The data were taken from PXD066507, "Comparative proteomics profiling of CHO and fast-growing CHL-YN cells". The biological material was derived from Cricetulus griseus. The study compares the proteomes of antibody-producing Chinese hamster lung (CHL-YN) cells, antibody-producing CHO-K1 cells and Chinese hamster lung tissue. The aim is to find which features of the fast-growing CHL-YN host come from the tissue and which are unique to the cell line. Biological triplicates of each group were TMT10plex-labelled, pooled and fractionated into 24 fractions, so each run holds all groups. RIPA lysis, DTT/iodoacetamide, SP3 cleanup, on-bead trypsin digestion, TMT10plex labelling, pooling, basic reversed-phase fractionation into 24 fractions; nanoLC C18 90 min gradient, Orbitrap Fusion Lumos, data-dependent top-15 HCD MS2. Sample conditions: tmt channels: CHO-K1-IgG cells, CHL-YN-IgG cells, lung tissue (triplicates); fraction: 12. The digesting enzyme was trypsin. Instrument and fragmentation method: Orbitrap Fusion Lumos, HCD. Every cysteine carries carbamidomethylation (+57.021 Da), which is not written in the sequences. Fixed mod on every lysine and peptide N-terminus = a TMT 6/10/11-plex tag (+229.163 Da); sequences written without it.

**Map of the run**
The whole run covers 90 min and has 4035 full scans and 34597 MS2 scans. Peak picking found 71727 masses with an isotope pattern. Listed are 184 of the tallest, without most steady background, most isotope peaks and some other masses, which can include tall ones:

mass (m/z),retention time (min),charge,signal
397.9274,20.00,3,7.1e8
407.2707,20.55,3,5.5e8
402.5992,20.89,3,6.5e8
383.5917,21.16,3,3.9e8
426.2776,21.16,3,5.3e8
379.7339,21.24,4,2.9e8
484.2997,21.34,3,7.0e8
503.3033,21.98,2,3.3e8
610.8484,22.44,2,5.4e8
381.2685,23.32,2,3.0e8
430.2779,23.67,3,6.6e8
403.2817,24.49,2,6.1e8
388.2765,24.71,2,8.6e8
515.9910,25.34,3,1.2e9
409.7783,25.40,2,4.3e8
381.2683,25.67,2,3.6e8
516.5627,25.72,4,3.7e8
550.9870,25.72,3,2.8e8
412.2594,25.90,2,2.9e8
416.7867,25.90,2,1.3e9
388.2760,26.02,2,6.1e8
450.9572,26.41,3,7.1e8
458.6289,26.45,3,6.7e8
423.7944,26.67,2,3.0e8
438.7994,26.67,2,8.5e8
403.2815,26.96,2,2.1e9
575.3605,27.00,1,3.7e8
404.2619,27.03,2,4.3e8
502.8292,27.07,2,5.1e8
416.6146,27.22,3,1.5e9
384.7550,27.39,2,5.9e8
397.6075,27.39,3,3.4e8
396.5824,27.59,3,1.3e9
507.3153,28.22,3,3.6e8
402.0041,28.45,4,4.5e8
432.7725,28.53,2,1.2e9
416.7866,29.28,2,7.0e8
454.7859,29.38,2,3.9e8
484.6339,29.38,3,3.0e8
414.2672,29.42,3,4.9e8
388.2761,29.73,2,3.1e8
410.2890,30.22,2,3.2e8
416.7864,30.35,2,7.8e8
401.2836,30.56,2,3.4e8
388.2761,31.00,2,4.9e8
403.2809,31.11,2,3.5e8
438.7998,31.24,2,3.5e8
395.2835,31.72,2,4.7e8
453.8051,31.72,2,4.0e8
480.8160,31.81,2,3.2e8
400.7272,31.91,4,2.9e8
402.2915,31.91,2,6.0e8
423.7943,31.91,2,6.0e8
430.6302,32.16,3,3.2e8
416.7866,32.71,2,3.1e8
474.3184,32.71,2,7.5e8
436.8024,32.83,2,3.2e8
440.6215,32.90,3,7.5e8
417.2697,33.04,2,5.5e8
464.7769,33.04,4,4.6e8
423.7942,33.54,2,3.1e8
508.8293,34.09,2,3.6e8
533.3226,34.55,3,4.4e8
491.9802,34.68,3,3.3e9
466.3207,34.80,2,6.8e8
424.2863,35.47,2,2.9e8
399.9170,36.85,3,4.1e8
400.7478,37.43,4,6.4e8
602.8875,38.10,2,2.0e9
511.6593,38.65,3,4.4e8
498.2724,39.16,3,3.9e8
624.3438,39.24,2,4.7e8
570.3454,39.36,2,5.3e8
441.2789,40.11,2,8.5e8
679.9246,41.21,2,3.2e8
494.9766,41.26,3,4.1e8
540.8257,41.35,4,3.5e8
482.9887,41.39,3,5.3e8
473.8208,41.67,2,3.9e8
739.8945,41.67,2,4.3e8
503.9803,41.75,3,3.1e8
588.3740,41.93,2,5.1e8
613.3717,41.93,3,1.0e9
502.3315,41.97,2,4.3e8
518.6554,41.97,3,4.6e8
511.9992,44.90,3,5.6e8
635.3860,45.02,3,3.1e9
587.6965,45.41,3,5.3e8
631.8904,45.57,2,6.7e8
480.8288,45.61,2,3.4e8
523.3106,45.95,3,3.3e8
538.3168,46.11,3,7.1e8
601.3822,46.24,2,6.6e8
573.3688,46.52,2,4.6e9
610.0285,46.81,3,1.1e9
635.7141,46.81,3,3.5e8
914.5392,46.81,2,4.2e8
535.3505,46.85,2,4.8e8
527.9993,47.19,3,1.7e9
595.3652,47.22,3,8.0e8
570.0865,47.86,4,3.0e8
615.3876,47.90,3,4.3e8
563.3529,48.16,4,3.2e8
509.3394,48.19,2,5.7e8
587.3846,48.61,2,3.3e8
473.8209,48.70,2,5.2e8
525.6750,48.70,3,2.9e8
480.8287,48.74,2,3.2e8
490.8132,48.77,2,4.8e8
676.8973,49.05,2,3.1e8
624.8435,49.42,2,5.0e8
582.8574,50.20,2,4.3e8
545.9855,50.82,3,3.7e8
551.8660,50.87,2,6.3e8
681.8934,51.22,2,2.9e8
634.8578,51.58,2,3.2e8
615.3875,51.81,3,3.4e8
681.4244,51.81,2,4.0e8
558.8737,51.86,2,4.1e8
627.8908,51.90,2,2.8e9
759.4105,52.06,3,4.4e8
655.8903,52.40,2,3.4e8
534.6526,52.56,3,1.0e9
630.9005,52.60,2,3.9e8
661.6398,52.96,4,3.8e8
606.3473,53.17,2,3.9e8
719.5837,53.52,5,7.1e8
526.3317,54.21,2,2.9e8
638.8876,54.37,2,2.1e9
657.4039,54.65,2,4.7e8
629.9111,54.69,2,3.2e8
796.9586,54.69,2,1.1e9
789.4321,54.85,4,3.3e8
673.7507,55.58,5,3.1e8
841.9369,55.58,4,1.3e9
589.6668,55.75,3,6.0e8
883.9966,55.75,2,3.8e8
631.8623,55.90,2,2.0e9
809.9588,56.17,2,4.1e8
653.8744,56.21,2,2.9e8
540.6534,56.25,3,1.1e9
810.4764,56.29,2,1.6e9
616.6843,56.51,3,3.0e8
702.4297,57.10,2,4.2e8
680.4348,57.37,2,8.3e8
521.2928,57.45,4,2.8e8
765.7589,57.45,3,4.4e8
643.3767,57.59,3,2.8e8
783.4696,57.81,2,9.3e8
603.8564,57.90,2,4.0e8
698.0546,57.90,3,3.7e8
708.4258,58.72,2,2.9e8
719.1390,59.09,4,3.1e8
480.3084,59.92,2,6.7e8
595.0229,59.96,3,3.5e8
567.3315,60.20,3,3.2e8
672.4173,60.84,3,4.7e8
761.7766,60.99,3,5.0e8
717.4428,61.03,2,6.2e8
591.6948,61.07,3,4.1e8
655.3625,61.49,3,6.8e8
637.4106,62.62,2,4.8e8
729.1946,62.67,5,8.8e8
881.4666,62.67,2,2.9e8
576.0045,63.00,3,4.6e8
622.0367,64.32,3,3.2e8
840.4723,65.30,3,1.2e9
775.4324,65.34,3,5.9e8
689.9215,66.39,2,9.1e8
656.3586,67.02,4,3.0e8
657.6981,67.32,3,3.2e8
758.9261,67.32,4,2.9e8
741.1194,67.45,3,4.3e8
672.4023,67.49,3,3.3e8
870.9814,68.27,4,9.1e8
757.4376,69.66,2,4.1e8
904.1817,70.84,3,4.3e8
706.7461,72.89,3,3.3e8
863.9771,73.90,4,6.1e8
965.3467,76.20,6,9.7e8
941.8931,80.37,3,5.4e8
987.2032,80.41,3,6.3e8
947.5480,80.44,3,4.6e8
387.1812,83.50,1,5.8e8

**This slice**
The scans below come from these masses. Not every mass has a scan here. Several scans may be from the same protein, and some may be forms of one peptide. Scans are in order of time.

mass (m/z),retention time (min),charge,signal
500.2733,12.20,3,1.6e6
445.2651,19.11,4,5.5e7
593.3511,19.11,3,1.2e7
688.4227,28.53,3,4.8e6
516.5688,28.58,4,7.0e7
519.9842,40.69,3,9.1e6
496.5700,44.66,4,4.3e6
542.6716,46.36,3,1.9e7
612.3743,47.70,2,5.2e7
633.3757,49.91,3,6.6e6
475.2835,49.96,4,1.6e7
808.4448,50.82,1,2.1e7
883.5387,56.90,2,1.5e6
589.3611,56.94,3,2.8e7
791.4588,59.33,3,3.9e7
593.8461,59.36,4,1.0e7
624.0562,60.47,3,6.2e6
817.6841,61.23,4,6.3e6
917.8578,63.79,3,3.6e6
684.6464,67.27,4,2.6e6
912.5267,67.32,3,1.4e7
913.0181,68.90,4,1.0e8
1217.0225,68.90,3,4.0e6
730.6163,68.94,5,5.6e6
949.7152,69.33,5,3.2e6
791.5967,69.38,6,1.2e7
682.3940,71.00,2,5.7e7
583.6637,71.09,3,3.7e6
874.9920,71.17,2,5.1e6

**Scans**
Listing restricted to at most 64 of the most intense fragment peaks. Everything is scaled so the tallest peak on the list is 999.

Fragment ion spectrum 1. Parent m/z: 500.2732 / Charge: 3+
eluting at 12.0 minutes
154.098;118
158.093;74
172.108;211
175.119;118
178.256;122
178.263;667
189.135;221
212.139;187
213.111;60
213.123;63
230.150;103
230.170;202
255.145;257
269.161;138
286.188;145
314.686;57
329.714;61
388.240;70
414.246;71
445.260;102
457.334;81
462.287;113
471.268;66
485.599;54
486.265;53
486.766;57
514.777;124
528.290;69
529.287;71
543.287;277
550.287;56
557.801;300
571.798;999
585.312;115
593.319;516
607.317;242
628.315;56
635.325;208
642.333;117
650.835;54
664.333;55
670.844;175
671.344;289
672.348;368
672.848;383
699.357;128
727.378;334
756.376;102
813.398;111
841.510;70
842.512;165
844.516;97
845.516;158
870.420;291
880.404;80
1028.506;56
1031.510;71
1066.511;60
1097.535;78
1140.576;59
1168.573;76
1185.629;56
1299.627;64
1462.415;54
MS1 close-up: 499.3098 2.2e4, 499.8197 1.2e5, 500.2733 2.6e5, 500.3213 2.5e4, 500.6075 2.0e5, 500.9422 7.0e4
ID: no peptide assigned

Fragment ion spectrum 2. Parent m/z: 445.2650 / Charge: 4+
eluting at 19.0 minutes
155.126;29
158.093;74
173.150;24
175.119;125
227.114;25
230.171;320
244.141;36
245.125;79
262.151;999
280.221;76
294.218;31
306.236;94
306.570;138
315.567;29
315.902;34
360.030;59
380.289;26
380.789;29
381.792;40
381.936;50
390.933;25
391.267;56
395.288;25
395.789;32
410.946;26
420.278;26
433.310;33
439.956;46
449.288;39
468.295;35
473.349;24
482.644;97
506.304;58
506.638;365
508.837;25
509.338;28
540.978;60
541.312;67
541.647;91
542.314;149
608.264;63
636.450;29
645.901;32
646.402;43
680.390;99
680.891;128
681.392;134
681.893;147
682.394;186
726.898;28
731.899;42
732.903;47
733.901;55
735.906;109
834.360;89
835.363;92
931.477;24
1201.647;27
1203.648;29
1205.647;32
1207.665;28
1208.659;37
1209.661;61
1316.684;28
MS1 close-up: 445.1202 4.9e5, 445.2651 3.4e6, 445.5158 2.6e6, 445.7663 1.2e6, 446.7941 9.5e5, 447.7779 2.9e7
ID: KKPESSGDSR
Assignment confidence: confident
Source protein: Eukaryotic translation initiation factor 3 subunit C (LOC100754077, A0A9J7FLA0)
Ion assignments: y1 +R 175.119, y2 +S 262.151, y6 608.264, y8 +PE 834.360, b1^2 +K 294.218, b2^3 +K 315.567, b4^3 +PE 390.933, b8^3 506.304, y1-NH3 158.093, y2-H2O 244.141, y2-NH3 245.125, tag ion 230.171, b2^3 iso1 315.902, y8 iso1 835.363

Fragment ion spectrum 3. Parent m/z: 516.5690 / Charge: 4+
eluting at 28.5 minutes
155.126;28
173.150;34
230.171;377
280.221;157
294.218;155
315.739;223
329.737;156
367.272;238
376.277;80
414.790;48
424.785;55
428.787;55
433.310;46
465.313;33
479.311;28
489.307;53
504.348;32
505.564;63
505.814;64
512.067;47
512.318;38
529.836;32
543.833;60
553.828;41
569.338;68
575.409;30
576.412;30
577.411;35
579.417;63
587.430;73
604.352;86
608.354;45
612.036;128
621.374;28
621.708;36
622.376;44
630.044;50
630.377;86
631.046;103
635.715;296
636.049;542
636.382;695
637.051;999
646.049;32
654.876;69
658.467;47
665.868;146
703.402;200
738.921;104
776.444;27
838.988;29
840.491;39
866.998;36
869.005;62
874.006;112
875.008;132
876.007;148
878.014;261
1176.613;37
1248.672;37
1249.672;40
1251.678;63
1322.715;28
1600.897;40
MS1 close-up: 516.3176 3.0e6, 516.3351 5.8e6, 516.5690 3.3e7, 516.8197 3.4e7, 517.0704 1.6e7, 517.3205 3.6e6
ID: KAPTTEEDKK
Assignment confidence: confident
Source protein: Eukaryotic translation initiation factor 3 subunit C (LOC100754077, A0A9J7FLA0)
Ion assignments: y1 +K 376.277, y2^2 +K 367.272, y3^2 +D 424.785, y4^2 +E 489.307, y5^2 +E 553.828, y6^2 +T 604.352, y7^2 +T 654.876, y8^2 +P 703.402, y9^2 +A 738.921, b1 +K 587.430, b1^2 294.218, b2 +A 658.467, b2^2 329.737, b4^2 +PT 428.787, b5^2 +T 479.311, b6^2 +E 543.833, b7^2 +E 608.354, b8^2 +D 665.868, precursor-H2O^4 512.067, precursor-NH3^4 512.318, tag ion 230.171

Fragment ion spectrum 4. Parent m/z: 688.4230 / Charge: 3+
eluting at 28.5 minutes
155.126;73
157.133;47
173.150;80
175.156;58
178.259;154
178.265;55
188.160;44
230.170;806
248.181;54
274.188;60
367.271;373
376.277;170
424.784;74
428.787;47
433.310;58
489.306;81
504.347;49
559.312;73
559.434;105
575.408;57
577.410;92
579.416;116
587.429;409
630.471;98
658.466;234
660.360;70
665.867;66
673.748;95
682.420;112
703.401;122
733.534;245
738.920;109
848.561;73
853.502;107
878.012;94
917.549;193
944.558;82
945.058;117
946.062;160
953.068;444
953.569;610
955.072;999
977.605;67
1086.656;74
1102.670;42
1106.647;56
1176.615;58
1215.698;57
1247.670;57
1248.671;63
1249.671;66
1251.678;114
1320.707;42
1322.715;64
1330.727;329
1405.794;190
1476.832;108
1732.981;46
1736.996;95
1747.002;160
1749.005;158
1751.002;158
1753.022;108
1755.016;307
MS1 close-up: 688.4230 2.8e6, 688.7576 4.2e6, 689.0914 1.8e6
Same neutral mass as scan 3, at another charge and at about the same time. Recurring here: that scan's b4^2, b8^2, y1, y2^2, y3^2, y4^2, y8^2 and y9^2.
ID: KAPTTEEDKK
Assignment confidence: confident
Source protein: Eukaryotic translation initiation factor 3 subunit C (LOC100754077, A0A9J7FLA0)
Ion assignments: y1 +K 376.277, y2 +K 733.534, y2^2 367.271, y3 +D 848.561, y3^2 424.784, y4 +E 977.605, y4^2 489.306, y5 +E 1106.647, y8 +PTT 1405.794, y8^2 703.401, y9 +A 1476.832, y9^2 738.920, b1 +K 587.429, b2 +A 658.466, b4^2 +PT 428.787, b6 +TE 1086.656, b7 +E 1215.698, b8 +D 1330.727, b8^2 665.867, a1 559.434, a2 630.471, precursor-H2O^3 682.420, tag ion 230.170

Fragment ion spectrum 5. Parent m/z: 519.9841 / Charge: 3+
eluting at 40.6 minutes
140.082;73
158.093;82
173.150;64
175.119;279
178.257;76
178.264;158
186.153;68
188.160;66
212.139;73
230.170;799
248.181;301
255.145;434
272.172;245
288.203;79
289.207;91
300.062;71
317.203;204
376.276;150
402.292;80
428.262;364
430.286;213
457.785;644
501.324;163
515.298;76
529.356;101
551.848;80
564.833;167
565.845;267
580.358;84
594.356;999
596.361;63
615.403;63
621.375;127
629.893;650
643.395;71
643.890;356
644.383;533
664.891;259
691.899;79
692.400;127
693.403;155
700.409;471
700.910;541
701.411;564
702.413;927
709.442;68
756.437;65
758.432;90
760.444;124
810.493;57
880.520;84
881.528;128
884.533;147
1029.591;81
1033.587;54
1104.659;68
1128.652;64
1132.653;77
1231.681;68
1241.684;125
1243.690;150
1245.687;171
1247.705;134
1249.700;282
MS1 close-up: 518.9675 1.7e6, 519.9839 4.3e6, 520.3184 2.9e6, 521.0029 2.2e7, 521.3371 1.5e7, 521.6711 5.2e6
ID: SIVDKEGVPR
Assignment confidence: confident
Source protein: Eukaryotic translation initiation factor 3 subunit C (LOC100754077, A0A9J7FLA0)
Ion assignments: y1 +R 175.119, y2 +P 272.172, y4 +GV 428.262, y6^2 +KE 457.785, y7 +D 1029.591, y7^2 515.298, y8 +V 1128.652, y8^2 564.833, y9^2 +I 621.375, b1 +S 317.203, b2 +I 430.286, b3 +V 529.356, b4 +D 644.383, b5^2 +K 501.324, b6^2 +E 565.845, b7^2 +G 594.356, b8^2 +V 643.890, y1-NH3 158.093, y2-NH3 255.145, a1 289.207, a2 402.292, internal KEGV 643.395, tag ion 230.170

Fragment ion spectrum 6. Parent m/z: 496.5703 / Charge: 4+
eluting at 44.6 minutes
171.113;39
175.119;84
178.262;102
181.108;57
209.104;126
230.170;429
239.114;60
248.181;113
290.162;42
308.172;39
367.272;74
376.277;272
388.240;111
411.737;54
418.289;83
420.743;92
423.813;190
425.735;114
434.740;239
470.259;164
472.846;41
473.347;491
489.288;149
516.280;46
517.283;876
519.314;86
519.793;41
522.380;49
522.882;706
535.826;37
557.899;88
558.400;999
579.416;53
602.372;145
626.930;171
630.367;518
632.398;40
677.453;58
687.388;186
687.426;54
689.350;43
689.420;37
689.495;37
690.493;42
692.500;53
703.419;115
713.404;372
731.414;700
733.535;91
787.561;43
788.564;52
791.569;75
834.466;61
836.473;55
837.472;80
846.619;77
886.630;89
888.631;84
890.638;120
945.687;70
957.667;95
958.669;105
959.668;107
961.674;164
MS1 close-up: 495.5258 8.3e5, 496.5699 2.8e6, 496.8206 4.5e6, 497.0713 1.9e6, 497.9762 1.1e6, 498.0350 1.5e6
ID: GTEITHAVVIKK
Assignment confidence: confident
Source protein: Eukaryotic translation initiation factor 3 subunit C (LOC100754077, A0A9J7FLA0)
Ion assignments: y1 +K 376.277, y2 +K 733.535, y2^2 367.272, y3 +I 846.619, y3^2 423.813, y4 +V 945.687, y4^2 473.347, y5^2 +V 522.882, y6^2 +A 558.400, y7^2 +H 626.930, y7^3 418.289, y8^2 +T 677.453, b2 +GT 388.240, b3 +E 517.283, b4 +I 630.367, b5 +T 731.414, b6^2 +H 434.740, b7^2 +A 470.259, b8^2 +V 519.793, b5-H2O 713.404, b6-H2O^2 425.735, a3 489.288, a4 602.372, a5 703.419, internal AV 171.113, internal HA-CO 181.108, internal HA 209.104, internal TH 239.114, internal HAV 308.172, tag ion 230.170

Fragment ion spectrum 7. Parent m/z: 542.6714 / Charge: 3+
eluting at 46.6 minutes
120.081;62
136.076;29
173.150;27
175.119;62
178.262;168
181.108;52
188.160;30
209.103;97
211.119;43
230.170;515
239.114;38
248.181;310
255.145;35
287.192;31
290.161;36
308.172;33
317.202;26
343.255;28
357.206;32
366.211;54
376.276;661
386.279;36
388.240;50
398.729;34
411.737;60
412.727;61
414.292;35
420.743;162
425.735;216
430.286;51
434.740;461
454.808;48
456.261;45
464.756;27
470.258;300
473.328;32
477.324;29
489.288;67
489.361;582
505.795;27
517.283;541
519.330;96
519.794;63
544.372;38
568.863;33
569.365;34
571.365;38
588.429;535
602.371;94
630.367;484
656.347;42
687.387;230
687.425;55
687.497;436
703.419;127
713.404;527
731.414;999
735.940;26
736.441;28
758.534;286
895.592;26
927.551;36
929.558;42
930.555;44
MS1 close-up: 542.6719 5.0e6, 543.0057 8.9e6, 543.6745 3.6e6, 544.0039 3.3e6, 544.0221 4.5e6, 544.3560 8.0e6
Compared with scan 6, this peptide measures about 357.26 Da lighter. The peaks in common include that scan's b2, b3, b4, b5, b6^2, b7^2, b8^2 and y1. Moved by the same mass: scan 6's y3 to 489.361 (y2 here), y4 to 588.429 (y3 here).
ID: GTEITHAVVIK
Assignment confidence: confident
Source protein: Eukaryotic translation initiation factor 3 subunit C (LOC100754077, A0A9J7FLA0)
Ion assignments: y1 +K 376.276, y2 +I 489.361, y3 +V 588.429, y4 +V 687.497, y5 +A 758.534, y6 +H 895.592, b1 +G 287.192, b2 +T 388.240, b3 +E 517.283, b4 +I 630.367, b5 +T 731.414, b6^2 +H 434.740, b7^2 +A 470.258, b8^2 +V 519.794, b5-H2O 713.404, b6-H2O^2 425.735, a3 489.288, a4 602.371, a5 703.419, internal HA-CO 181.108, internal HA 209.103, internal TH-CO 211.119, internal TH 239.114, internal HAV 308.172, tag ion 230.170

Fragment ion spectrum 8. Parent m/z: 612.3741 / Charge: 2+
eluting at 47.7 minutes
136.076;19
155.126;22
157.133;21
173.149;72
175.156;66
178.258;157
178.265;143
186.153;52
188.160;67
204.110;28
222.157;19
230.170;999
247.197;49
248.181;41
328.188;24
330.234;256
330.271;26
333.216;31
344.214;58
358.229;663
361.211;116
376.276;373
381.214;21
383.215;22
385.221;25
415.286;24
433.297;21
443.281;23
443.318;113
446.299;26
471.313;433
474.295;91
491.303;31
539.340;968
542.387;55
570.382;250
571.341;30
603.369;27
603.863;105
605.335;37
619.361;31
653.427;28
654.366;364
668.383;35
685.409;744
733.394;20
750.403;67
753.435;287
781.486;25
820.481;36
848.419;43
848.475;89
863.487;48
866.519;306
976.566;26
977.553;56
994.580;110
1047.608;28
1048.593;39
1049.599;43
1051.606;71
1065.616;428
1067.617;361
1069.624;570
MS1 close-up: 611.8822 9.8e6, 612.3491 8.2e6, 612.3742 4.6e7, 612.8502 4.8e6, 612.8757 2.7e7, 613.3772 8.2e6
ID: no confident match

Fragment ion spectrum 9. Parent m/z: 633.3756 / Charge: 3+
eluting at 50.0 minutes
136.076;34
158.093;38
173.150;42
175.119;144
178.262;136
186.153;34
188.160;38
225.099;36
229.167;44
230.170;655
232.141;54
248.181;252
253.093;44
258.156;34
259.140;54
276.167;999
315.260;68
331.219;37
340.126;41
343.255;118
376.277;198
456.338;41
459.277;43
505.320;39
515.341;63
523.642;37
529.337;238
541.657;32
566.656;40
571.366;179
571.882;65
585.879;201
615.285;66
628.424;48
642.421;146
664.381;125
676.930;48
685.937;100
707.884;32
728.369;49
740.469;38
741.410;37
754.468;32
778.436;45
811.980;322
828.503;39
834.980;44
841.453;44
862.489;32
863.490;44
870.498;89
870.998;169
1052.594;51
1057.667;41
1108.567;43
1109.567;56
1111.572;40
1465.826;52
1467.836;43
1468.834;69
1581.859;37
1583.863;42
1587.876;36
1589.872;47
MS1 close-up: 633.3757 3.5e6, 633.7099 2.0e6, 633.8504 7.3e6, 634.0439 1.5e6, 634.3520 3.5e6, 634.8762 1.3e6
ID: LIDKEIISHDTR
Assignment confidence: confident
Source protein: NADH-cytochrome b5 reductase (H671_2g7251, A0A061IGK9)
Ion assignments: y1 +R 175.119, y2 +T 276.167, y5 +SHD 615.285, y6 +I 728.369, y7 +I 841.453, y9^2 +KE 664.381, y11^2 +ID 778.436, b1 +L 343.255, b2 +I 456.338, b3 +D 571.366, b5 +KE 1057.667, b5^2 529.337, b6^2 +I 585.879, b7^2 +I 642.421, b8^2 +S 685.937, b9^2 +H 754.468, b10^2 +D 811.980, y1-NH3 158.093, y2-H2O 258.156, y2-NH3 259.140, b8-H2O^2 676.930, a1 315.260, internal SH 225.099, internal HD 253.093, internal SHD 340.126, tag ion 230.170

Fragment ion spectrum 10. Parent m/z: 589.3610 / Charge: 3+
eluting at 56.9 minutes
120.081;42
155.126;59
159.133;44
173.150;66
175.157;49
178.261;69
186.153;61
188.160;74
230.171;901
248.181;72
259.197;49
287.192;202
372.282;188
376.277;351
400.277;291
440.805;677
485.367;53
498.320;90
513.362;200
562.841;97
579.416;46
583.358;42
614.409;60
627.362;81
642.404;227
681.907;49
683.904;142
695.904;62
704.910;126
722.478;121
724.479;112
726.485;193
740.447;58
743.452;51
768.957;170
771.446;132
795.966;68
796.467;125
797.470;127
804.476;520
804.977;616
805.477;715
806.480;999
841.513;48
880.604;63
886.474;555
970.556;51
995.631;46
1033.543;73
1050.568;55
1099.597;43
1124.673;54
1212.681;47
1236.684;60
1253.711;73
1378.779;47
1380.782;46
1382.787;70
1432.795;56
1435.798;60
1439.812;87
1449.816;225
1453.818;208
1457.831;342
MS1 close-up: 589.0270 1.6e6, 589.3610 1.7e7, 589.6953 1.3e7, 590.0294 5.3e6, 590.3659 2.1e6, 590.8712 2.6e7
ID: GLLEEDFKK
Assignment confidence: confident
Source protein: Serine hydroxymethyltransferase (A0A8C2MT29)
Ion assignments: y1 +K 376.277, y3 +FK 880.604, y3^2 440.805, y4 +D 995.631, y4^2 498.320, y5 +E 1124.673, y5^2 562.841, y6 +E 1253.711, y6^2 627.362, y7^2 +L 683.904, y8^2 +L 740.447, b1 +G 287.192, b2 +L 400.277, b3 +L 513.362, b4 +E 642.404, b5 +E 771.446, b6 +D 886.474, b7 +F 1033.543, b8^2 +K 695.904, y6-NH3 1236.684, a1 259.197, a2 372.282, a3 485.367, a4 614.409, a5 743.452, precursor-H2O^3 583.358, imm(F) 120.081, tag ion 230.171

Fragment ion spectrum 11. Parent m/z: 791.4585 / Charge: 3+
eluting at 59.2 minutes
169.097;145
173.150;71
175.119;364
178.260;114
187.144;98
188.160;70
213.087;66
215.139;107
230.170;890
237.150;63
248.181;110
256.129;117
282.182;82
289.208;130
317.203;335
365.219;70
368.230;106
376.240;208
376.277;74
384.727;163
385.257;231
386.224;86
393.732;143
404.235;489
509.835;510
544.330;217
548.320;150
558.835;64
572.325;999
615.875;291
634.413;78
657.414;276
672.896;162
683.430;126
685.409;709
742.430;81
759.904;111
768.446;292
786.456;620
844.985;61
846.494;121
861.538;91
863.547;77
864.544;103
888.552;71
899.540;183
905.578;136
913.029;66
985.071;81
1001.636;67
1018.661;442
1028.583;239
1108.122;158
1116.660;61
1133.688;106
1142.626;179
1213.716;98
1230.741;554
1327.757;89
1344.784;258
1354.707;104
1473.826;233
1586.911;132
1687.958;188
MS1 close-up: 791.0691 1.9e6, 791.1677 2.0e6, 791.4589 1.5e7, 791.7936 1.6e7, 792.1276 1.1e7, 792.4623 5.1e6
ID: SSPAITLENPDIKYPLR
Assignment confidence: confident
Source protein: NADH-cytochrome b5 reductase (H671_2g7251, A0A061IGK9)
Ion assignments: y1 +R 175.119, y3 +PL 385.257, y4 +Y 548.320, y5 +K 905.578, y6 +I 1018.661, y6^2 509.835, y7 +D 1133.688, y8 +P 1230.741, y8^2 615.875, y9 +N 1344.784, y9^2 672.896, y10 +E 1473.826, y11 +L 1586.911, y12 +T 1687.958, y15^2 +PAI 985.071, b1 +S 317.203, b2 +S 404.235, b4 +PA 572.325, b5 +I 685.409, b6 +T 786.456, b7 +L 899.540, b8 +E 1028.583, b9 +N 1142.626, b11 +PD 1354.707, b13^2 +IK 913.029, y3-NH3 368.230, y5-NH3 888.552, y6-NH3 1001.636, y7-NH3 1116.660, y7-NH3^2 558.835, y8-NH3 1213.716, y9-NH3 1327.757, b2-H2O 386.224, b6-H2O 768.446, a1 289.208, a2 376.240, a4 544.330, a5 657.414, internal PA 169.097, internal IT-CO 187.144, internal PD 213.087, internal IT 215.139, internal SPA 256.129, internal PAI 282.182, internal IKY 634.413, internal PDIK 683.430, internal PDIKY 846.494, tag ion 230.170

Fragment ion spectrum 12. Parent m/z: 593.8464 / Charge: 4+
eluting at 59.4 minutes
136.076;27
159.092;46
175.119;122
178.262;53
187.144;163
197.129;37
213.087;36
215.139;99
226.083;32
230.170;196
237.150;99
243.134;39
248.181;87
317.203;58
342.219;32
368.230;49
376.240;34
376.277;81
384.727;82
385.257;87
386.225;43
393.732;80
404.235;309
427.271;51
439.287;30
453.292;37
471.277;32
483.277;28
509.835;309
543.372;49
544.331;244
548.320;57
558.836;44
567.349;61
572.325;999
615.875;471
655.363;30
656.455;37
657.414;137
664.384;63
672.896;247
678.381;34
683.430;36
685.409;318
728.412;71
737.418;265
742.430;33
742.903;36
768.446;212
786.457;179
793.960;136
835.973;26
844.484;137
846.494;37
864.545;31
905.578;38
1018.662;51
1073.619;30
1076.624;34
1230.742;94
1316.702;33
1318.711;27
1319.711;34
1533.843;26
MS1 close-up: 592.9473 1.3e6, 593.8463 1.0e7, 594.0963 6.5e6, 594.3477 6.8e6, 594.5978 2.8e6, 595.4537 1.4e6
Same neutral mass as scan 11, in a different charge state and at about the same time. Recurring here: that scan's y3, y4, y5, y6, y6^2, y8, y8^2 and y9^2.
ID: SSPAITLENPDIKYPLR
Assignment confidence: confident
Source protein: NADH-cytochrome b5 reductase (H671_2g7251, A0A061IGK9)
Ion assignments: y1 +R 175.119, y3 +PL 385.257, y4 +Y 548.320, y5 +K 905.578, y5^2 453.292, y6 +I 1018.662, y6^2 509.835, y7^2 +D 567.349, y8 +P 1230.742, y8^2 615.875, y9^2 +N 672.896, y10^2 +E 737.418, y11^2 +L 793.960, y12^2 +T 844.484, b1 +S 317.203, b2 +S 404.235, b4 +PA 572.325, b5 +I 685.409, b6 +T 786.457, y3-NH3 368.230, y7-NH3^2 558.836, y9-NH3^2 664.384, y10-H2O^2 728.412, y12-NH3^2 835.973, b2-H2O 386.225, b3-H2O 483.277, b6-H2O 768.446, a2 376.240, a4 544.331, a5 657.414, internal IT-CO 187.144, internal IT-H2O 197.129, internal PD 213.087, internal IT 215.139, internal LE 243.134, internal PDIK 683.430, internal PDIKY 846.494, imm(Y) 136.076, tag ion 230.170

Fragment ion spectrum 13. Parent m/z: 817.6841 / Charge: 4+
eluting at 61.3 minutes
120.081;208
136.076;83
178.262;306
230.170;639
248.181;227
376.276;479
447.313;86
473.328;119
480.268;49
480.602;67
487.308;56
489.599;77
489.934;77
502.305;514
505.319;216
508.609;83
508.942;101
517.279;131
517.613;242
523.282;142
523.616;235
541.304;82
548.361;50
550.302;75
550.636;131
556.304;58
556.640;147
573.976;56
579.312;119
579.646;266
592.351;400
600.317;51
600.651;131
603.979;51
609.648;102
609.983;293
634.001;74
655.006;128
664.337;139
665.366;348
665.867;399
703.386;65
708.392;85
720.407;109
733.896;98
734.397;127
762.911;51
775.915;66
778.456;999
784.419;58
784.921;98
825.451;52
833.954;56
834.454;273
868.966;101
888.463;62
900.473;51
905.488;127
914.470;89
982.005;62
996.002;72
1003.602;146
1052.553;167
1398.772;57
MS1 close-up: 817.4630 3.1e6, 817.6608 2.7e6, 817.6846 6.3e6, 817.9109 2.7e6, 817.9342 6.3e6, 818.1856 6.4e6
ID: AVMKDPNDHTVCYLLFANQSEK
Assignment confidence: confident
Source protein: NADH-cytochrome b5 reductase (H671_2g7251, A0A061IGK9)
Ion assignments: y1 +K 376.276, y2 +E 505.319, y3 +S 592.351, y4 +Q 720.407, y5 +N 834.454, y6 +A 905.488, y7 +F 1052.553, b5 1003.602, b5^2 502.305, b8^2 +PND 665.366, b9^2 +H 733.896, b9^3 489.599, b10^2 +T 784.419, b10^3 523.282, b11^2 +V 833.954, b11^3 556.304, b12^3 +C 609.648, y2-H2O 487.308, y4-NH3 703.386, y6-NH3 888.463, imm(F) 120.081, imm(Y) 136.076, tag ion 230.170, b9^3 iso1 489.934, b10^3 iso1 523.616, b8^2 iso1 665.867, b9^2 iso1 734.397, b10^2 iso1 784.921

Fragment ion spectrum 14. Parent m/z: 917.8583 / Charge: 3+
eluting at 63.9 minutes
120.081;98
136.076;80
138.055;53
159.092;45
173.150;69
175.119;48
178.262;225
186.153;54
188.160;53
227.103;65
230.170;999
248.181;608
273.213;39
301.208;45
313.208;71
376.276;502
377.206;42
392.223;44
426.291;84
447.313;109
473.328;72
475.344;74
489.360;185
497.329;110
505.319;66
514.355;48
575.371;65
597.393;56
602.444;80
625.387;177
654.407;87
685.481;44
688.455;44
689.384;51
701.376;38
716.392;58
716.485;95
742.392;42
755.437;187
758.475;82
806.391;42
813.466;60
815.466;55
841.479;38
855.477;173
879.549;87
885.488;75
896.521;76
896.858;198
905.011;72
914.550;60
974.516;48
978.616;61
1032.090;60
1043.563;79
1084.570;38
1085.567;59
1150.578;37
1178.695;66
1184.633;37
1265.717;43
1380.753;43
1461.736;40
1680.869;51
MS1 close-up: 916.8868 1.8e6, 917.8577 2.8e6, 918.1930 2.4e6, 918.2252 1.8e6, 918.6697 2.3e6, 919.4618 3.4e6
ID: M[Oxidation]LAQPLKDSDAEVYNIIK
Assignment confidence: confident
Source protein: Serine hydroxymethyltransferase (A0A8C2MT29)
Ion assignments: y1 +K 376.276, y2 +I 489.360, y3 +I 602.444, y4 +N 716.485, y5 +Y 879.549, y6 +V 978.616, y8 +AE 1178.695, y10 +SD 1380.753, y14^2 1032.090, b1 +M[Oxidation] 377.206, b4 +LAQ 689.384, b2-CH4SO 426.291, b3-CH4SO 497.329, b4-CH4SO 625.387, precursor-CH4SO^3 896.521, internal PLKDSD 885.488, imm(Y) 136.076, tag ion 230.170, precursor-CH4SO^3 iso1 896.858

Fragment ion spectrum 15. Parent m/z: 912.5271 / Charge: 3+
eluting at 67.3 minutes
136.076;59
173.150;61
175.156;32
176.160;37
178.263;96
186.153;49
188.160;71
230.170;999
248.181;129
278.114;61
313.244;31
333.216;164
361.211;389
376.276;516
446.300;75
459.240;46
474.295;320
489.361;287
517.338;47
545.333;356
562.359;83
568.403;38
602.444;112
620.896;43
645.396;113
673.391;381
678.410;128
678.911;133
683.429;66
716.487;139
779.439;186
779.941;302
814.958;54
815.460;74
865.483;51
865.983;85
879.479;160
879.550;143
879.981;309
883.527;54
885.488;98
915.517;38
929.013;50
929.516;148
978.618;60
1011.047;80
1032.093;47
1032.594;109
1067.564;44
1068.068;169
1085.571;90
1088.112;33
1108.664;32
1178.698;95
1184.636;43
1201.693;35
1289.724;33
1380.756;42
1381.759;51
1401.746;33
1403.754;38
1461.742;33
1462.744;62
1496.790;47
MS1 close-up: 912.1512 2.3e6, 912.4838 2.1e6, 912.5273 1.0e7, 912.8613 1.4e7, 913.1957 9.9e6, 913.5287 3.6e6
Compared with scan 14, the neutral mass is about 15.99 Da lighter. The peaks in common include scan 14's y2, y3, y4, y5, y6, y8, y10 and y14^2. Moved by the same mass: scan 14's b1 to 361.211, b4 to 673.391.
ID: MLAQPLKDSDAEVYNIIK
Assignment confidence: confident
Source protein: Serine hydroxymethyltransferase (A0A8C2MT29)
Ion assignments: y1 +K 376.276, y2 +I 489.361, y3 +I 602.444, y4 +N 716.487, y5 +Y 879.550, y6 +V 978.618, y8 +AE 1178.698, y10 +SD 1380.756, y14^2 1032.093, b1 +M 361.211, b2 +L 474.295, b3 +A 545.333, b4 +Q 673.391, b6 +PL 883.527, b7^2 +K 620.896, b8^2 +D 678.410, b10^2 +SD 779.439, b11^2 +A 814.958, b12^2 +E 879.479, b13^2 +V 929.013, b15^2 +YN 1067.564, a1 333.216, a2 446.300, a3 517.338, a4 645.396, internal YN 278.114, internal PLK 568.403, internal PLKD 683.429, internal PLKDSD 885.488, imm(Y) 136.076, tag ion 230.170, b8^2 iso1 678.911, b10^2 iso1 779.941, b11^2 iso1 815.460, b12^2 iso1 879.981, y14^2 iso1 1032.594, y10 iso1 1381.759

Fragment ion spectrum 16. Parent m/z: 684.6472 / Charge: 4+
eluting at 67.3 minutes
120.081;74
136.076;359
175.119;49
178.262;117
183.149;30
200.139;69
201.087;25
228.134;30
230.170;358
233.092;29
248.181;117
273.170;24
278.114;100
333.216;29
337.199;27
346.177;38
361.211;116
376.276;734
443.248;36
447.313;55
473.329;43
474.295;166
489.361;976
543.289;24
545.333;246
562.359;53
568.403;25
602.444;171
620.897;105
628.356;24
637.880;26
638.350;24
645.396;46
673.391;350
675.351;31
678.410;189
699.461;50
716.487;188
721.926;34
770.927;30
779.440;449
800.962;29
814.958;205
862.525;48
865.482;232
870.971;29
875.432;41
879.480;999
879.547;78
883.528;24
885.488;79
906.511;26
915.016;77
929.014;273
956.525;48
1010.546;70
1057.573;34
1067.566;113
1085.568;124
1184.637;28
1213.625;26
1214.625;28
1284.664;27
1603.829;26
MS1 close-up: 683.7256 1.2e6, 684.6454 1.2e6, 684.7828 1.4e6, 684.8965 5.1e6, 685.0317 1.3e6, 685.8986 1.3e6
Same neutral mass as scan 15, in a different charge state and at about the same time. The peaks in common include scan 15's b12^2, b13^2, b15^2, y1, y2, y3, y4 and y5.
ID: MLAQPLKDSDAEVYNIIK
Assignment confidence: confident
Source protein: Serine hydroxymethyltransferase (A0A8C2MT29)
Ion assignments: y1 +K 376.276, y2 +I 489.361, y3 +I 602.444, y4 +N 716.487, y5 +Y 879.547, b1 +M 361.211, b2 +L 474.295, b3 +A 545.333, b4 +Q 673.391, b6 +PL 883.528, b7^2 +K 620.897, b8^2 +D 678.410, b9^2 +S 721.926, b10^2 +D 779.440, b11^2 +A 814.958, b12^2 +E 879.480, b13^2 +V 929.014, b14^2 +Y 1010.546, b15^2 +N 1067.566, y4-NH3 699.461, y5-NH3 862.525, b10-NH3^2 770.927, b12-NH3^2 870.971, a1 333.216, a4 645.396, internal NI-CO 200.139, internal AE 201.087, internal NI 228.134, internal YN 278.114, internal PLK 568.403, internal KDSD 675.351, internal PLKDSD 885.488, imm(Y) 136.076, tag ion 230.170

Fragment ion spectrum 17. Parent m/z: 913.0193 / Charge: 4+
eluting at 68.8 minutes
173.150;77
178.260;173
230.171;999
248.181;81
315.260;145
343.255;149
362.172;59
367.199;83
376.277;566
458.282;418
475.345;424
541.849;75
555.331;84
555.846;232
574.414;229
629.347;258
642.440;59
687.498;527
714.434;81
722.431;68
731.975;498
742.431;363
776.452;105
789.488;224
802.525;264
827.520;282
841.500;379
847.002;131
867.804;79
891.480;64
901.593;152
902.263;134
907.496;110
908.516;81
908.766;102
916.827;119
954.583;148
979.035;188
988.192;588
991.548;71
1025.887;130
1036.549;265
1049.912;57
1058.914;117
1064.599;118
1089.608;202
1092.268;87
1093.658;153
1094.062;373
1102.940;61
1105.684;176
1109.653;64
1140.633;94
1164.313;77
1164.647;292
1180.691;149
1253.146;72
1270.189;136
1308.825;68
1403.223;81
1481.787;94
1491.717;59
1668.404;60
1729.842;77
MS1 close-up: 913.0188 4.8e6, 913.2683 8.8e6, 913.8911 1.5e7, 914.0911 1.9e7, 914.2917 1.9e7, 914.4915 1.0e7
ID: IDGNLVIRPYTPVSSDDDKGFVDLVVK
Assignment confidence: confident
Source protein: NADH-cytochrome b5 reductase (H671_2g7251, A0A061IGK9)
Ion assignments: y1 +K 376.277, y2 +V 475.345, y3 +V 574.414, y4 +L 687.498, y5 +D 802.525, y6 +V 901.593, y8 +GF 1105.684, y9^2 +K 731.975, y10^2 +D 789.488, y11^2 +D 847.002, y14^2 +SSD 991.548, y16^2 +PV 1089.608, y19^2 +PYT 1270.189, y25^3 1064.599, y26^3 +D 1102.940, b1 +I 343.255, b2 +D 458.282, b4 +GN 629.347, b5 +L 742.431, b6 +V 841.500, b7 +I 954.583, b8^2 +R 555.846, b16^2 979.035, b17^2 +D 1036.549, b18^2 +D 1094.062, b20^3 +KG 867.804, b21^3 +F 916.827, b23^2 +VD 1481.787, b23^3 988.192, b24^3 +L 1025.887, b25^3 +V 1058.914, b8-NH3 1093.658, a1 315.260, a5 714.434, precursor-H2O^4 908.516, precursor-NH3^4 908.766, internal PYT 362.172, tag ion 230.171

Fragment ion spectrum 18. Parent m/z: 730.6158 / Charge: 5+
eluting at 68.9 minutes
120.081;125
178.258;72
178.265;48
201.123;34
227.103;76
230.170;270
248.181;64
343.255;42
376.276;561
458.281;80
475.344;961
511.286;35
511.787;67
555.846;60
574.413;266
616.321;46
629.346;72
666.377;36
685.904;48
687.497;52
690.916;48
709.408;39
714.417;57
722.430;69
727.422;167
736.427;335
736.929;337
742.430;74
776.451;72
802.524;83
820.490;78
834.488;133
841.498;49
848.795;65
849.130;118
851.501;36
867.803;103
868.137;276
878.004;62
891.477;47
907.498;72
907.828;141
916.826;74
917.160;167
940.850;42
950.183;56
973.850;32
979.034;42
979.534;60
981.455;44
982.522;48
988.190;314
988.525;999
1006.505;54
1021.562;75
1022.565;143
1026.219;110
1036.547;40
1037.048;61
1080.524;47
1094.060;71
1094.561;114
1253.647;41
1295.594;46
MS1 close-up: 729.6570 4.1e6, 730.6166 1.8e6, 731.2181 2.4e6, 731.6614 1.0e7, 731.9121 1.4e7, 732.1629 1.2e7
The same neutral mass as scan 17, in a different charge state and at about the same time. Recurring here: scan 17's b20^3, b21^3, b23^3, y1, y2, y3, y4 and y5.
ID: IDGNLVIRPYTPVSSDDDKGFVDLVVK
Assignment confidence: confident
Source protein: NADH-cytochrome b5 reductase (H671_2g7251, A0A061IGK9)
Ion assignments: y1 +K 376.276, y2 +V 475.344, y3 +V 574.413, y4 +L 687.497, y5 +D 802.524, b1 +I 343.255, b2 +D 458.281, b4 +GN 629.346, b5 +L 742.430, b6 +V 841.498, b8^2 +IR 555.846, b10^2 +PY 685.904, b11^2 +T 736.427, b13^2 +PV 834.488, b14^2 +S 878.004, b16^2 +SD 979.034, b17^2 +D 1036.547, b18^2 +D 1094.060, b19^3 +K 848.795, b20^3 +G 867.803, b21^3 +F 916.826, b23^3 +VD 988.190, b11-H2O^2 727.422, imm(F) 120.081, tag ion 230.170, b11^2 iso1 736.929, b19^3 iso1 849.130, b20^3 iso1 868.137, b21^3 iso1 917.160, b16^2 iso1 979.534, b23^3 iso1 988.525, b17^2 iso1 1037.048, b18^2 iso1 1094.561

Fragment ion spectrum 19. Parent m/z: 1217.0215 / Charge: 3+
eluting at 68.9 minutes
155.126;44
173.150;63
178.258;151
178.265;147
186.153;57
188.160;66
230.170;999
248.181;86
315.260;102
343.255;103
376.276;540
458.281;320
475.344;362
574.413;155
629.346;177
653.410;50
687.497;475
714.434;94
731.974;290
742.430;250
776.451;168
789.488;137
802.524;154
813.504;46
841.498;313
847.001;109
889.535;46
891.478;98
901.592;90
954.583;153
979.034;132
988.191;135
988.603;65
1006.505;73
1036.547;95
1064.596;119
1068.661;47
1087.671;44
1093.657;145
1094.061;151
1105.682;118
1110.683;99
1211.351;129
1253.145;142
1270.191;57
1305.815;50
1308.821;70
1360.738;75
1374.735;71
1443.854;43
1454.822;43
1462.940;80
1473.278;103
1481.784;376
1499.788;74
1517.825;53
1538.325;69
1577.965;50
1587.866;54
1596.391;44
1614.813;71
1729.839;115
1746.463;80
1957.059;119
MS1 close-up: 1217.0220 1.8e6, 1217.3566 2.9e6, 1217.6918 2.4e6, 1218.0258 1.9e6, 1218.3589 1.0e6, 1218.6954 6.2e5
The same neutral mass as scan 18, in a different charge state and at about the same time. The peaks in common include that scan's b16^2, b17^2, b18^2, y1, y2, y3, y4 and y5.
ID: IDGNLVIRPYTPVSSDDDKGFVDLVVK
Assignment confidence: confident
Source protein: NADH-cytochrome b5 reductase (H671_2g7251, A0A061IGK9)
Ion assignments: y1 +K 376.276, y2 +V 475.344, y3 +V 574.413, y4 +L 687.497, y5 +D 802.524, y6 +V 901.592, y8 +GF 1105.682, y9 +K 1462.940, y9^2 731.974, y10 +D 1577.965, y10^2 789.488, y11^2 +D 847.001, y19^2 1270.191, y25^2 1596.391, y25^3 1064.596, b1 +I 343.255, b2 +D 458.281, b4 +GN 629.346, b5 +L 742.430, b6 +V 841.498, b7 +I 954.583, b8 +R 1110.683, b16 1957.059, b16^2 979.034, b17^2 +D 1036.547, b18^2 +D 1094.061, b21^2 +KGF 1374.735, b23^2 +VD 1481.784, b24^2 +L 1538.325, b25^2 +V 1587.866, y8-H2O 1087.671, b8-NH3 1093.657, b11-NH3 1454.822, b23-NH3^2 1473.278, a1 315.260, a5 714.434, a6 813.504, precursor-NH3^3 1211.351, tag ion 230.170

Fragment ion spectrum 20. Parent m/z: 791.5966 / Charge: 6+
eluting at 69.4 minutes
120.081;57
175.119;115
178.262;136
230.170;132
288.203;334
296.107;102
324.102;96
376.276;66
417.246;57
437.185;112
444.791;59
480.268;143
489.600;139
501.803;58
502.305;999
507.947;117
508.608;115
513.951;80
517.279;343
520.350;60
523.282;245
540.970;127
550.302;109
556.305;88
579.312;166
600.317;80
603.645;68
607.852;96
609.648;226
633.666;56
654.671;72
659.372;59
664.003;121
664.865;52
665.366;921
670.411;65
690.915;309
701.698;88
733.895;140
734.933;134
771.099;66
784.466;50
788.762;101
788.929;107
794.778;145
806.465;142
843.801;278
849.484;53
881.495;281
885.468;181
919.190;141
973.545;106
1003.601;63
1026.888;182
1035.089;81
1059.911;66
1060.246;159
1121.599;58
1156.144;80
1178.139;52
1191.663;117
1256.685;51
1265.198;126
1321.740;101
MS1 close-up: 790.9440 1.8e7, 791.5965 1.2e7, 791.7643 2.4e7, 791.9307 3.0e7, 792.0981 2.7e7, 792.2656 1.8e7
Against scan 13, this peptide measures about 1476.83 Da heavier. Shared peaks include scan 13's b5, b5^2, b8^2, b9^2, b9^3, b10^3, b11^3 and b12^3.
ID: AVMKDPNDHTVCYLLFANQSEKDILLRPELEELR
Assignment confidence: confident
Source protein: NADH-cytochrome b5 reductase (H671_2g7251, A0A061IGK9)
Ion assignments: y1 +R 175.119, y2 +L 288.203, y3 +E 417.246, y5 +LE 659.372, y7 +PE 885.468, y11^2 690.915, y15^2 1035.089, y17^2 +NQ 1156.144, y17^3 771.099, y18^2 +A 1191.663, y18^3 794.778, y19^2 +F 1265.198, y19^3 843.801, y20^2 +L 1321.740, y20^3 881.495, y21^3 +L 919.190, y22^3 +Y 973.545, y23^3 +C 1026.888, y24^3 +V 1059.911, b4^2 444.791, b5 +D 1003.601, b5^2 502.305, b7^2 +PN 607.852, b8^2 +D 665.366, b9^2 +H 733.895, b9^3 489.600, b10^3 +T 523.282, b11^3 +V 556.305, b12^3 +C 609.648, b13^3 +Y 664.003, b14^3 +L 701.698, y19-NH3^2 1256.685, precursor-NH3^6 788.762, internal CY-CO 296.107, internal CY 324.102, internal CYL 437.185, imm(F) 120.081, tag ion 230.170, precursor-NH3^6 iso1 788.929, y24^3 iso1 1060.246

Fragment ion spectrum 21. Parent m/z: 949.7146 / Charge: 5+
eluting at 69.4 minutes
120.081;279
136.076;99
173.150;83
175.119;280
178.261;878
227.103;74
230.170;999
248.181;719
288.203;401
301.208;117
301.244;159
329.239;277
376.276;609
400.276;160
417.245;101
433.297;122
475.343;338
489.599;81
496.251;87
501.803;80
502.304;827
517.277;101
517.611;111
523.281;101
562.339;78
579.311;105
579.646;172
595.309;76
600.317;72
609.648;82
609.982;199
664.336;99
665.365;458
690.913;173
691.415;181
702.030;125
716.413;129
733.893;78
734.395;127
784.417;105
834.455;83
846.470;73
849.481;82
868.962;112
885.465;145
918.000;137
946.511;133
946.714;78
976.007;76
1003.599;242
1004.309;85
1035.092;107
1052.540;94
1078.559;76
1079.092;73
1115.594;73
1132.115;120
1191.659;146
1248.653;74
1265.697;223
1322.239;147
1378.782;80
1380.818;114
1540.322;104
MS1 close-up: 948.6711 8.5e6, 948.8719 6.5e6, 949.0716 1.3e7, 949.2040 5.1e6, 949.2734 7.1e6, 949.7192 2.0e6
Same neutral mass as scan 20, in a different charge state and at about the same time. The peaks in common include scan 20's b12^3, y1, y2, y3, y7, y11^2, y15^2 and y18^2.
ID: AVMKDPNDHTVCYLLFANQSEKDILLRPELEELR
Assignment confidence: fairly confident
Source protein: NADH-cytochrome b5 reductase (H671_2g7251, A0A061IGK9)
Ion assignments: y1 +R 175.119, y2 +L 288.203, y3 +E 417.245, y7 885.465, y11 1380.818, y11^2 690.913, y15^2 1035.092, y18^2 +ANQ 1191.659, b1 +A 301.208, b2 +V 400.276, b5 +MKD 1003.599, b5^2 502.304, b8^2 +PND 665.365, b9^2 +H 733.893, b9^3 489.599, b10^2 +T 784.417, b10^3 523.281, b12^3 +VC 609.648, imm(F) 120.081, imm(Y) 136.076, tag ion 230.170, y11^2 iso1 691.415, b9^2 iso1 734.395

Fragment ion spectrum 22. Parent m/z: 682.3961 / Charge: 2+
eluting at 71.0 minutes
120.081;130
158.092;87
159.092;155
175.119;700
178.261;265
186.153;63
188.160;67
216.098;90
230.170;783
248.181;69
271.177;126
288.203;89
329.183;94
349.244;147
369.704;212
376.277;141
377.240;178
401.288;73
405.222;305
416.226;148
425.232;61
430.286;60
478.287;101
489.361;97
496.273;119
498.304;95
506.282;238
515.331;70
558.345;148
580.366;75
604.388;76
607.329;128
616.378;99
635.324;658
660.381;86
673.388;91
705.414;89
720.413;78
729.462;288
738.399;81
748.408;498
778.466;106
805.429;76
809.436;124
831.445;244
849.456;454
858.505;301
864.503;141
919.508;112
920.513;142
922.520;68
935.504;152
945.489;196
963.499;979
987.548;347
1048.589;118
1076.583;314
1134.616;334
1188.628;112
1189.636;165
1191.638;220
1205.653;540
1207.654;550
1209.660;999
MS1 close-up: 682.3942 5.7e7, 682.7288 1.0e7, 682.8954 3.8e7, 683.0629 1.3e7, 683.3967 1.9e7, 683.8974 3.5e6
ID: FEELTNLIR
Assignment confidence: confident
Source protein: Eukaryotic translation initiation factor 3 subunit C (LOC100754077, A0A9J7FLA0)
Ion assignments: y1 +R 175.119, y2 +I 288.203, y3 +L 401.288, y4 +N 515.331, y5 +T 616.378, y6 +L 729.462, y7 +E 858.505, y8 +E 987.548, b1 +F 377.240, b2 +E 506.282, b3 +E 635.324, b4 +L 748.408, b5 +T 849.456, b6 +N 963.499, b7 +L 1076.583, y1-NH3 158.092, y2-NH3 271.177, y4-NH3 498.304, b5-H2O 831.445, b6-H2O 945.489, a1 349.244, a2 478.287, a3 607.329, a4 720.413, a6 935.504, a7 1048.589, precursor-H2O^2 673.388, internal TN 216.098, internal LTN 329.183, imm(F) 120.081, tag ion 230.170
Likely interfering peptide: EHLEALFLPYDLK (3+, m/z 682.73): y1 376.277, y2 489.361, b2 496.273, y3 604.388, b4 738.399, b5 809.436, y5 864.503, b6 922.520

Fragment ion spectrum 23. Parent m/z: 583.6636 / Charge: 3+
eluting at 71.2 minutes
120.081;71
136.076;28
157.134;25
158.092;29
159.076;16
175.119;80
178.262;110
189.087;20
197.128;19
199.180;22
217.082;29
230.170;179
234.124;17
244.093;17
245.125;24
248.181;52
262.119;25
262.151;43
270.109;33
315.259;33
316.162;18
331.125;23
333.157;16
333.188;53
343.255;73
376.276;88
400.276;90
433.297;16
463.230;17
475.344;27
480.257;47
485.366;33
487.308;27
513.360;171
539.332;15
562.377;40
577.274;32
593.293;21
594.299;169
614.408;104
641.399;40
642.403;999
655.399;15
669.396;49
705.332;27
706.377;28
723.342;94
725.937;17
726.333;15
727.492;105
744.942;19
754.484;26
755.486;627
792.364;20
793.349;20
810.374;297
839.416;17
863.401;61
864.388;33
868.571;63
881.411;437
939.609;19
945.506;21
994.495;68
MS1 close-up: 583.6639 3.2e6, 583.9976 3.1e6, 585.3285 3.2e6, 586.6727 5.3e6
ID: IGLELIASENFASR
Assignment confidence: confident
Source protein: Serine hydroxymethyltransferase (A0A8C2MT29)
Ion assignments: y1 +R 175.119, y2 +S 262.151, y3 +A 333.188, y4 +F 480.257, y5 +N 594.299, y6 +E 723.342, y7 +S 810.374, y8 +A 881.411, y9 +I 994.495, b1 +I 343.255, b2 +G 400.276, b3 +L 513.360, b4 +E 642.403, b5 +L 755.486, b6 +I 868.571, b7 +A 939.609, y1-NH3 158.092, y2-NH3 245.125, y3-NH3 316.162, y4-NH3 463.230, y5-NH3 577.274, y6-H2O 705.332, y7-H2O 792.364, y7-NH3 793.349, y8-H2O 863.401, y8-NH3 864.388, a1 315.259, a3 485.366, a4 614.408, a5 727.492, internal AS 159.076, internal SE-CO 189.087, internal SE 217.082, internal NF-CO 234.124, internal EN 244.093, internal NF 262.119, internal SEN 331.125, internal NFA 333.157, imm(F) 120.081, tag ion 230.170

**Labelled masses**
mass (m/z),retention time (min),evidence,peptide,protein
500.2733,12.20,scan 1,unassigned,-
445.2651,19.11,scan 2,KKPESSGDSR,Eukaryotic translation initiation factor 3 subunit C (A0A9J7FLA0)
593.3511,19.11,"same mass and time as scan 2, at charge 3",KKPESSGDSR,Eukaryotic translation initiation factor 3 subunit C (A0A9J7FLA0)
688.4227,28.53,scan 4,KAPTTEEDKK,Eukaryotic translation initiation factor 3 subunit C (A0A9J7FLA0)
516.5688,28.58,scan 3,KAPTTEEDKK,Eukaryotic translation initiation factor 3 subunit C (A0A9J7FLA0)
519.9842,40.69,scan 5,SIVDKEGVPR,Eukaryotic translation initiation factor 3 subunit C (A0A9J7FLA0)
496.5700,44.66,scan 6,GTEITHAVVIKK,Eukaryotic translation initiation factor 3 subunit C (A0A9J7FLA0)
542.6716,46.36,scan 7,GTEITHAVVIK,Eukaryotic translation initiation factor 3 subunit C (A0A9J7FLA0)
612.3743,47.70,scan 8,unassigned,-
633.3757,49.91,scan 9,LIDKEIISHDTR,NADH-cytochrome b5 reductase (A0A061IGK9)
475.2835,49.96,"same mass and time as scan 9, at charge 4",LIDKEIISHDTR,NADH-cytochrome b5 reductase (A0A061IGK9)
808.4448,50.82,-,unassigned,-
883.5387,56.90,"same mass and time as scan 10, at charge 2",GLLEEDFKK,Serine hydroxymethyltransferase (A0A8C2MT29)
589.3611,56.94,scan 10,GLLEEDFKK,Serine hydroxymethyltransferase (A0A8C2MT29)
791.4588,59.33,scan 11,SSPAITLENPDIKYPLR,NADH-cytochrome b5 reductase (A0A061IGK9)
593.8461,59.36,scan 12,SSPAITLENPDIKYPLR,NADH-cytochrome b5 reductase (A0A061IGK9)
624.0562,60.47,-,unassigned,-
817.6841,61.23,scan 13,AVMKDPNDHTVCYLLFANQSEK,NADH-cytochrome b5 reductase (A0A061IGK9)
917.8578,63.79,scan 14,M[Oxidation]LAQPLKDSDAEVYNIIK,Serine hydroxymethyltransferase (A0A8C2MT29)
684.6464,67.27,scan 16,MLAQPLKDSDAEVYNIIK,Serine hydroxymethyltransferase (A0A8C2MT29)
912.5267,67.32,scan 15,MLAQPLKDSDAEVYNIIK,Serine hydroxymethyltransferase (A0A8C2MT29)
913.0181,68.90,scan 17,IDGNLVIRPYTPVSSDDDKGFVDLVVK,NADH-cytochrome b5 reductase (A0A061IGK9)
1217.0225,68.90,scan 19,IDGNLVIRPYTPVSSDDDKGFVDLVVK,NADH-cytochrome b5 reductase (A0A061IGK9)
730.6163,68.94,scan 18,IDGNLVIRPYTPVSSDDDKGFVDLVVK,NADH-cytochrome b5 reductase (A0A061IGK9)
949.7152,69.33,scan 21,AVMKDPNDHTVCYLLFANQSEKDILLRPELEELR,NADH-cytochrome b5 reductase (A0A061IGK9)
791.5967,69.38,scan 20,AVMKDPNDHTVCYLLFANQSEKDILLRPELEELR,NADH-cytochrome b5 reductase (A0A061IGK9)
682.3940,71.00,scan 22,FEELTNLIR,Eukaryotic translation initiation factor 3 subunit C (A0A9J7FLA0)
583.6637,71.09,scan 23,IGLELIASENFASR,Serine hydroxymethyltransferase (A0A8C2MT29)
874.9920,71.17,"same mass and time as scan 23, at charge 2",IGLELIASENFASR,Serine hydroxymethyltransferase (A0A8C2MT29)

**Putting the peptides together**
- Scans 2, 3, 4, 5, 6, 7 and 22: 6 peptides of Eukaryotic translation initiation factor 3 subunit C (LOC100754077, A0A9J7FLA0). These scans cover residues 57-65, 95-104, 199-208, 262-271 and 324-335 of its 916 residues.
- Scans 9, 11, 12, 13, 17, 18, 19, 20 and 21: 5 peptides of NADH-cytochrome b5 reductase (H671_2g7251, A0A061IGK9). These scans cover residues 64-92, 119-145 and 227-260 of its 335 residues.
- Scans 10, 14, 15, 16 and 23: 3 peptides of Serine hydroxymethyltransferase (A0A8C2MT29). These scans cover residues 16-33, 41-54 and 407-415 of its 479 residues.